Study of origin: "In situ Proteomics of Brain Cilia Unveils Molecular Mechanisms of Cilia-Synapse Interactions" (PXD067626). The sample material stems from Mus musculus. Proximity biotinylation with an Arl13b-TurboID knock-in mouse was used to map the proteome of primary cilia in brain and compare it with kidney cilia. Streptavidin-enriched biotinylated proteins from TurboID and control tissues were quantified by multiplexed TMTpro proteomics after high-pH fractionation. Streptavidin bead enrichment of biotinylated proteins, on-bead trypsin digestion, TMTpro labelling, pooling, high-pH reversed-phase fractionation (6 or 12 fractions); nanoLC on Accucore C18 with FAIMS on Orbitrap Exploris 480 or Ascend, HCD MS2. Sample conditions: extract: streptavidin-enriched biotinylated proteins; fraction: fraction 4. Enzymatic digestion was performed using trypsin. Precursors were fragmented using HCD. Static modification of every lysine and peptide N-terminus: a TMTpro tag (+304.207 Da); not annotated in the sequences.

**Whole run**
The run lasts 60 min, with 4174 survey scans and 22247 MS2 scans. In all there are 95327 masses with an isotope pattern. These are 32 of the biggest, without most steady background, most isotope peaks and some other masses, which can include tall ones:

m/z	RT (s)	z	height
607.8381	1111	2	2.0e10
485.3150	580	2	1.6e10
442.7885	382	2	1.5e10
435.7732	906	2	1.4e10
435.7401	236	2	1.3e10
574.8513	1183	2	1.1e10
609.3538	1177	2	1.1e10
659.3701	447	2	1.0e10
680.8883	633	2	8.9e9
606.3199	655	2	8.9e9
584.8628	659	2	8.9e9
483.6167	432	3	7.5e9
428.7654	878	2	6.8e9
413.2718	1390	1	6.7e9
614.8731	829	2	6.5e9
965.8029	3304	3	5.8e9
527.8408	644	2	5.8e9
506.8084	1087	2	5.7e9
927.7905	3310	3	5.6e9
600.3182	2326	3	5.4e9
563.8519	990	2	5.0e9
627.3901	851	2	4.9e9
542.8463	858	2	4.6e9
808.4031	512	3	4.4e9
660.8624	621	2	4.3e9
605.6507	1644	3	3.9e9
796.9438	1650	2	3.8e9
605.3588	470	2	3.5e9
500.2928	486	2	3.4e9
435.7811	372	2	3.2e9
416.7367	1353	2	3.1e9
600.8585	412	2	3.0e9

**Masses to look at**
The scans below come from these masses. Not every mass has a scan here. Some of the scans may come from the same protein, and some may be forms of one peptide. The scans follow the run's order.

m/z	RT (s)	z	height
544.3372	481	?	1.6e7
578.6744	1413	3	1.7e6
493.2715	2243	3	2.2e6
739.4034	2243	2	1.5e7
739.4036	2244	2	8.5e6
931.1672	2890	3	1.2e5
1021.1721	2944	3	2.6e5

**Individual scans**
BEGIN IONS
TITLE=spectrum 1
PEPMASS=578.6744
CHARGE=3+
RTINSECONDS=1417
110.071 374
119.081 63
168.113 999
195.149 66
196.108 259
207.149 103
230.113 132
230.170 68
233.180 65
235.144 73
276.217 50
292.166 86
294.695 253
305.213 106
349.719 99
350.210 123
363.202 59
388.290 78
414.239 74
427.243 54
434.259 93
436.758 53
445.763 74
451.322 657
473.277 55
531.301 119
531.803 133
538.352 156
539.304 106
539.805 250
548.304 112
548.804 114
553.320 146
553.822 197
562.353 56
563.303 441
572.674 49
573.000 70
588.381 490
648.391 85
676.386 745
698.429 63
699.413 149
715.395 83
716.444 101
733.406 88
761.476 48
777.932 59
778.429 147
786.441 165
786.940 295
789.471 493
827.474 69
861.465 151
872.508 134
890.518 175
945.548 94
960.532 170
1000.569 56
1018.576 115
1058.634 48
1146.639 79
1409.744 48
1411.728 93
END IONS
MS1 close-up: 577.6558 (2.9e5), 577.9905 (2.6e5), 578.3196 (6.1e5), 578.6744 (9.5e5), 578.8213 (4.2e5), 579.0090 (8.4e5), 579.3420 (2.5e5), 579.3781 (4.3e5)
Proposed peptide: EELLTQQHK, 99%
Source protein: EvC complex member EVC (Evc, P57680)
Identified fragments: H immonium = 110.071; internal TQ = 230.113; y2++ = 294.695; cleaved tag = 305.213; y3-NH3++ = 350.210; y4-NH3++ = 414.239; b1+ = 434.259; y1+ = 451.322; y5++ = 473.277; b2+ = 563.303; p-H2O+++ = 572.674; p-NH3+++ = 573.000; y2+ = 588.381; a3+ = 648.391; b3+ = 676.386; y3-H2O+ = 698.429; y3-NH3+ = 699.413; y3+ = 716.444; a4+ = 761.476; b4+ = 789.471; y4-NH3+ = 827.474; b5-H2O+ = 872.508; b5+ = 890.518; y5+ = 945.548; b6-H2O+ = 1000.569; b6+ = 1018.576; y6+ = 1058.634; b7+ = 1146.639

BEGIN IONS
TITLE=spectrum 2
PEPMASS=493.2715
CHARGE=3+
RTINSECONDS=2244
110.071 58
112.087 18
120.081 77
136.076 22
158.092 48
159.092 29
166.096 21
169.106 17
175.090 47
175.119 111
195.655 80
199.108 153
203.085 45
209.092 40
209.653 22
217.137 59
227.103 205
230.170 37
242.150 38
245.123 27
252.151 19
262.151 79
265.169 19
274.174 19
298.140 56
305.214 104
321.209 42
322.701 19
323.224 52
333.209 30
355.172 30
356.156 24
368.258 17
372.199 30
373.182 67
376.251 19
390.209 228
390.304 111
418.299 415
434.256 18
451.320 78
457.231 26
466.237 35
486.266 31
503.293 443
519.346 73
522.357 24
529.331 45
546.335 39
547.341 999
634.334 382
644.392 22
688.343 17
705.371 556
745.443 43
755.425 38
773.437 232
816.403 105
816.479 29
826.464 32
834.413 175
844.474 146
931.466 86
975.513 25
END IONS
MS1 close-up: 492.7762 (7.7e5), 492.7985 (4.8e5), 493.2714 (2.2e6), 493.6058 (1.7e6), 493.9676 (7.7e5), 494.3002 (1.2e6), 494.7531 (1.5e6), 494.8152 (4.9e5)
Proposed peptide: IEPEAMLQSR, 99%
Source protein: Band 4.1-like protein 1 (Epb41l1, Q9Z2H5)
Identified fragments: R-NH3 immonium = 112.087; y1-NH3+ = 158.092; internal AM-CO = 175.090; y1+ = 175.119; internal EP-CO = 199.108; internal AM = 203.085; internal EP-H2O = 209.092; internal EP = 227.103; internal LQ = 242.150; y2-NH3+ = 245.123; y4++ = 252.151; y2+ = 262.151; internal PEA = 298.140; cleaved tag = 305.214; y3-H2O+ = 372.199; y3-NH3+ = 373.182; y3+ = 390.209; a1+ = 390.304; b1+ = 418.299; y8-H2O++ = 457.231; y8++ = 466.237; y4-NH3+ = 486.266; y4+ = 503.293; a2+ = 519.346; b2-H2O+ = 529.331; b2+ = 547.341; y5+ = 634.334; b3+ = 644.392; y6-NH3+ = 688.343; y6+ = 705.371; a4+ = 745.443; b4-H2O+ = 755.425; b4+ = 773.437; y7-H2O+ = 816.403; a5+ = 816.479; b5-H2O+ = 826.464; y7+ = 834.413; b5+ = 844.474; y8+ = 931.466; b6+ = 975.513

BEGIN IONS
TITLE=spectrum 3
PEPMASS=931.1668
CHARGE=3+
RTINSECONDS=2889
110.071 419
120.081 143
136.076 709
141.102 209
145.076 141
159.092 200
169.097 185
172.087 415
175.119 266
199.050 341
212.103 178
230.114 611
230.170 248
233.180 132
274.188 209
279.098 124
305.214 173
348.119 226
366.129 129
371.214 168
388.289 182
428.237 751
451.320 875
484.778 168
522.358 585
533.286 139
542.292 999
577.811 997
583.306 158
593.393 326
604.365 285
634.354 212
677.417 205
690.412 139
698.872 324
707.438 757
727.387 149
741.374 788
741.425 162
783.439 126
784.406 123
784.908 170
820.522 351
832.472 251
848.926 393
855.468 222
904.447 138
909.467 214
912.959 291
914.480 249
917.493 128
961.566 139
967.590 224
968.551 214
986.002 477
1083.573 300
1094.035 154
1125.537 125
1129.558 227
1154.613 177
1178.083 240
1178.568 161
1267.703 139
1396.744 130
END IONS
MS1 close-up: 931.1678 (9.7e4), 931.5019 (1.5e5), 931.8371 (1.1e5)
Proposed peptide: LGEHNIDALEGNEQFINAAK, 75%
Identified fragments: H immonium = 110.071; F immonium = 120.081; cleaved tag = 305.214; b4++ = 371.214; b5++ = 428.237; y1+ = 451.320; b6++ = 484.778; y2+ = 522.358; b7-H2O++ = 533.286; b7++ = 542.292; b8++ = 577.811; y3+ = 593.393; b3+ = 604.365; b9++ = 634.354; y4-NH3+ = 690.412; b10++ = 698.872; y4+ = 707.438; b11++ = 727.387; b4+ = 741.425; b12++ = 784.406; b12++ M+1 = 784.908; y5+ = 820.522; b13++ = 848.926; b5+ = 855.468; b14-NH3++ = 904.447; b14++ = 912.959; y6+ = 967.590; b6+ = 968.551; b7+ = 1083.573; b8+ = 1154.613; b9+ = 1267.703; b10+ = 1396.744

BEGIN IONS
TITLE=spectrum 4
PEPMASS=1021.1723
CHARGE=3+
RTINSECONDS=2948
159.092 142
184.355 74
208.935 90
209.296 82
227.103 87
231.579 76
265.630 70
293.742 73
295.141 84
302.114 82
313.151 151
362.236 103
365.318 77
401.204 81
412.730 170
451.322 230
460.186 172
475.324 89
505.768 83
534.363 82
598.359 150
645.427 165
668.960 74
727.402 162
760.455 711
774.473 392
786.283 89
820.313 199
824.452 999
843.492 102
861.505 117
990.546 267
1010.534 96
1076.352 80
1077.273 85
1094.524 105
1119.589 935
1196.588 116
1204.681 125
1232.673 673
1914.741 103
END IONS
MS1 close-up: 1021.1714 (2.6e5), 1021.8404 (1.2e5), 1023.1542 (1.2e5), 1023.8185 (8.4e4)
Proposed peptide: GLGLESEELPSQM(+15.99)SSADWPEM(+15.99)K, 99%
Source protein: Alpha-methylacyl-CoA racemase (Amacr, O09174)
Identified fragments: W immonium = 159.092; internal PE = 227.103; internal PSQ-H2O = 295.141; internal DW = 302.114; internal PSQ = 313.151; b1+ = 362.236; y4++ = 412.730; y1+ = 451.322; internal PSQM(+15.99) = 460.186; b2+ = 475.324; y5++ = 505.768; y2+ = 598.359; b4+ = 645.427; y3+ = 727.402; y4-CH4SO+ = 760.455; b5+ = 774.473; y4+ = 824.452; b6-H2O+ = 843.492; b6+ = 861.505; b7+ = 990.546; y5+ = 1010.534; b8+ = 1119.589; y7+ = 1196.588; a9+ = 1204.681; b9+ = 1232.673

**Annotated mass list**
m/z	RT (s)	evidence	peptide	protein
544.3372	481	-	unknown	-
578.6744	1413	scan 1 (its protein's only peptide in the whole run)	EELLTQQHK	Evc (rests on one peptide)
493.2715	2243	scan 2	IEPEAMLQSR	Epb41l1
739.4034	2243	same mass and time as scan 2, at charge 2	IEPEAMLQSR	Epb41l1
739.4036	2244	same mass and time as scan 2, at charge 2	IEPEAMLQSR	Epb41l1
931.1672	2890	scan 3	LGEHNIDALEGNEQFINAAK (uncertain)	-
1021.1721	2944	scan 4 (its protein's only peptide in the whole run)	GLGLESEELPSQM(+15.99)SSADWPEM(+15.99)K	Amacr (rests on one peptide)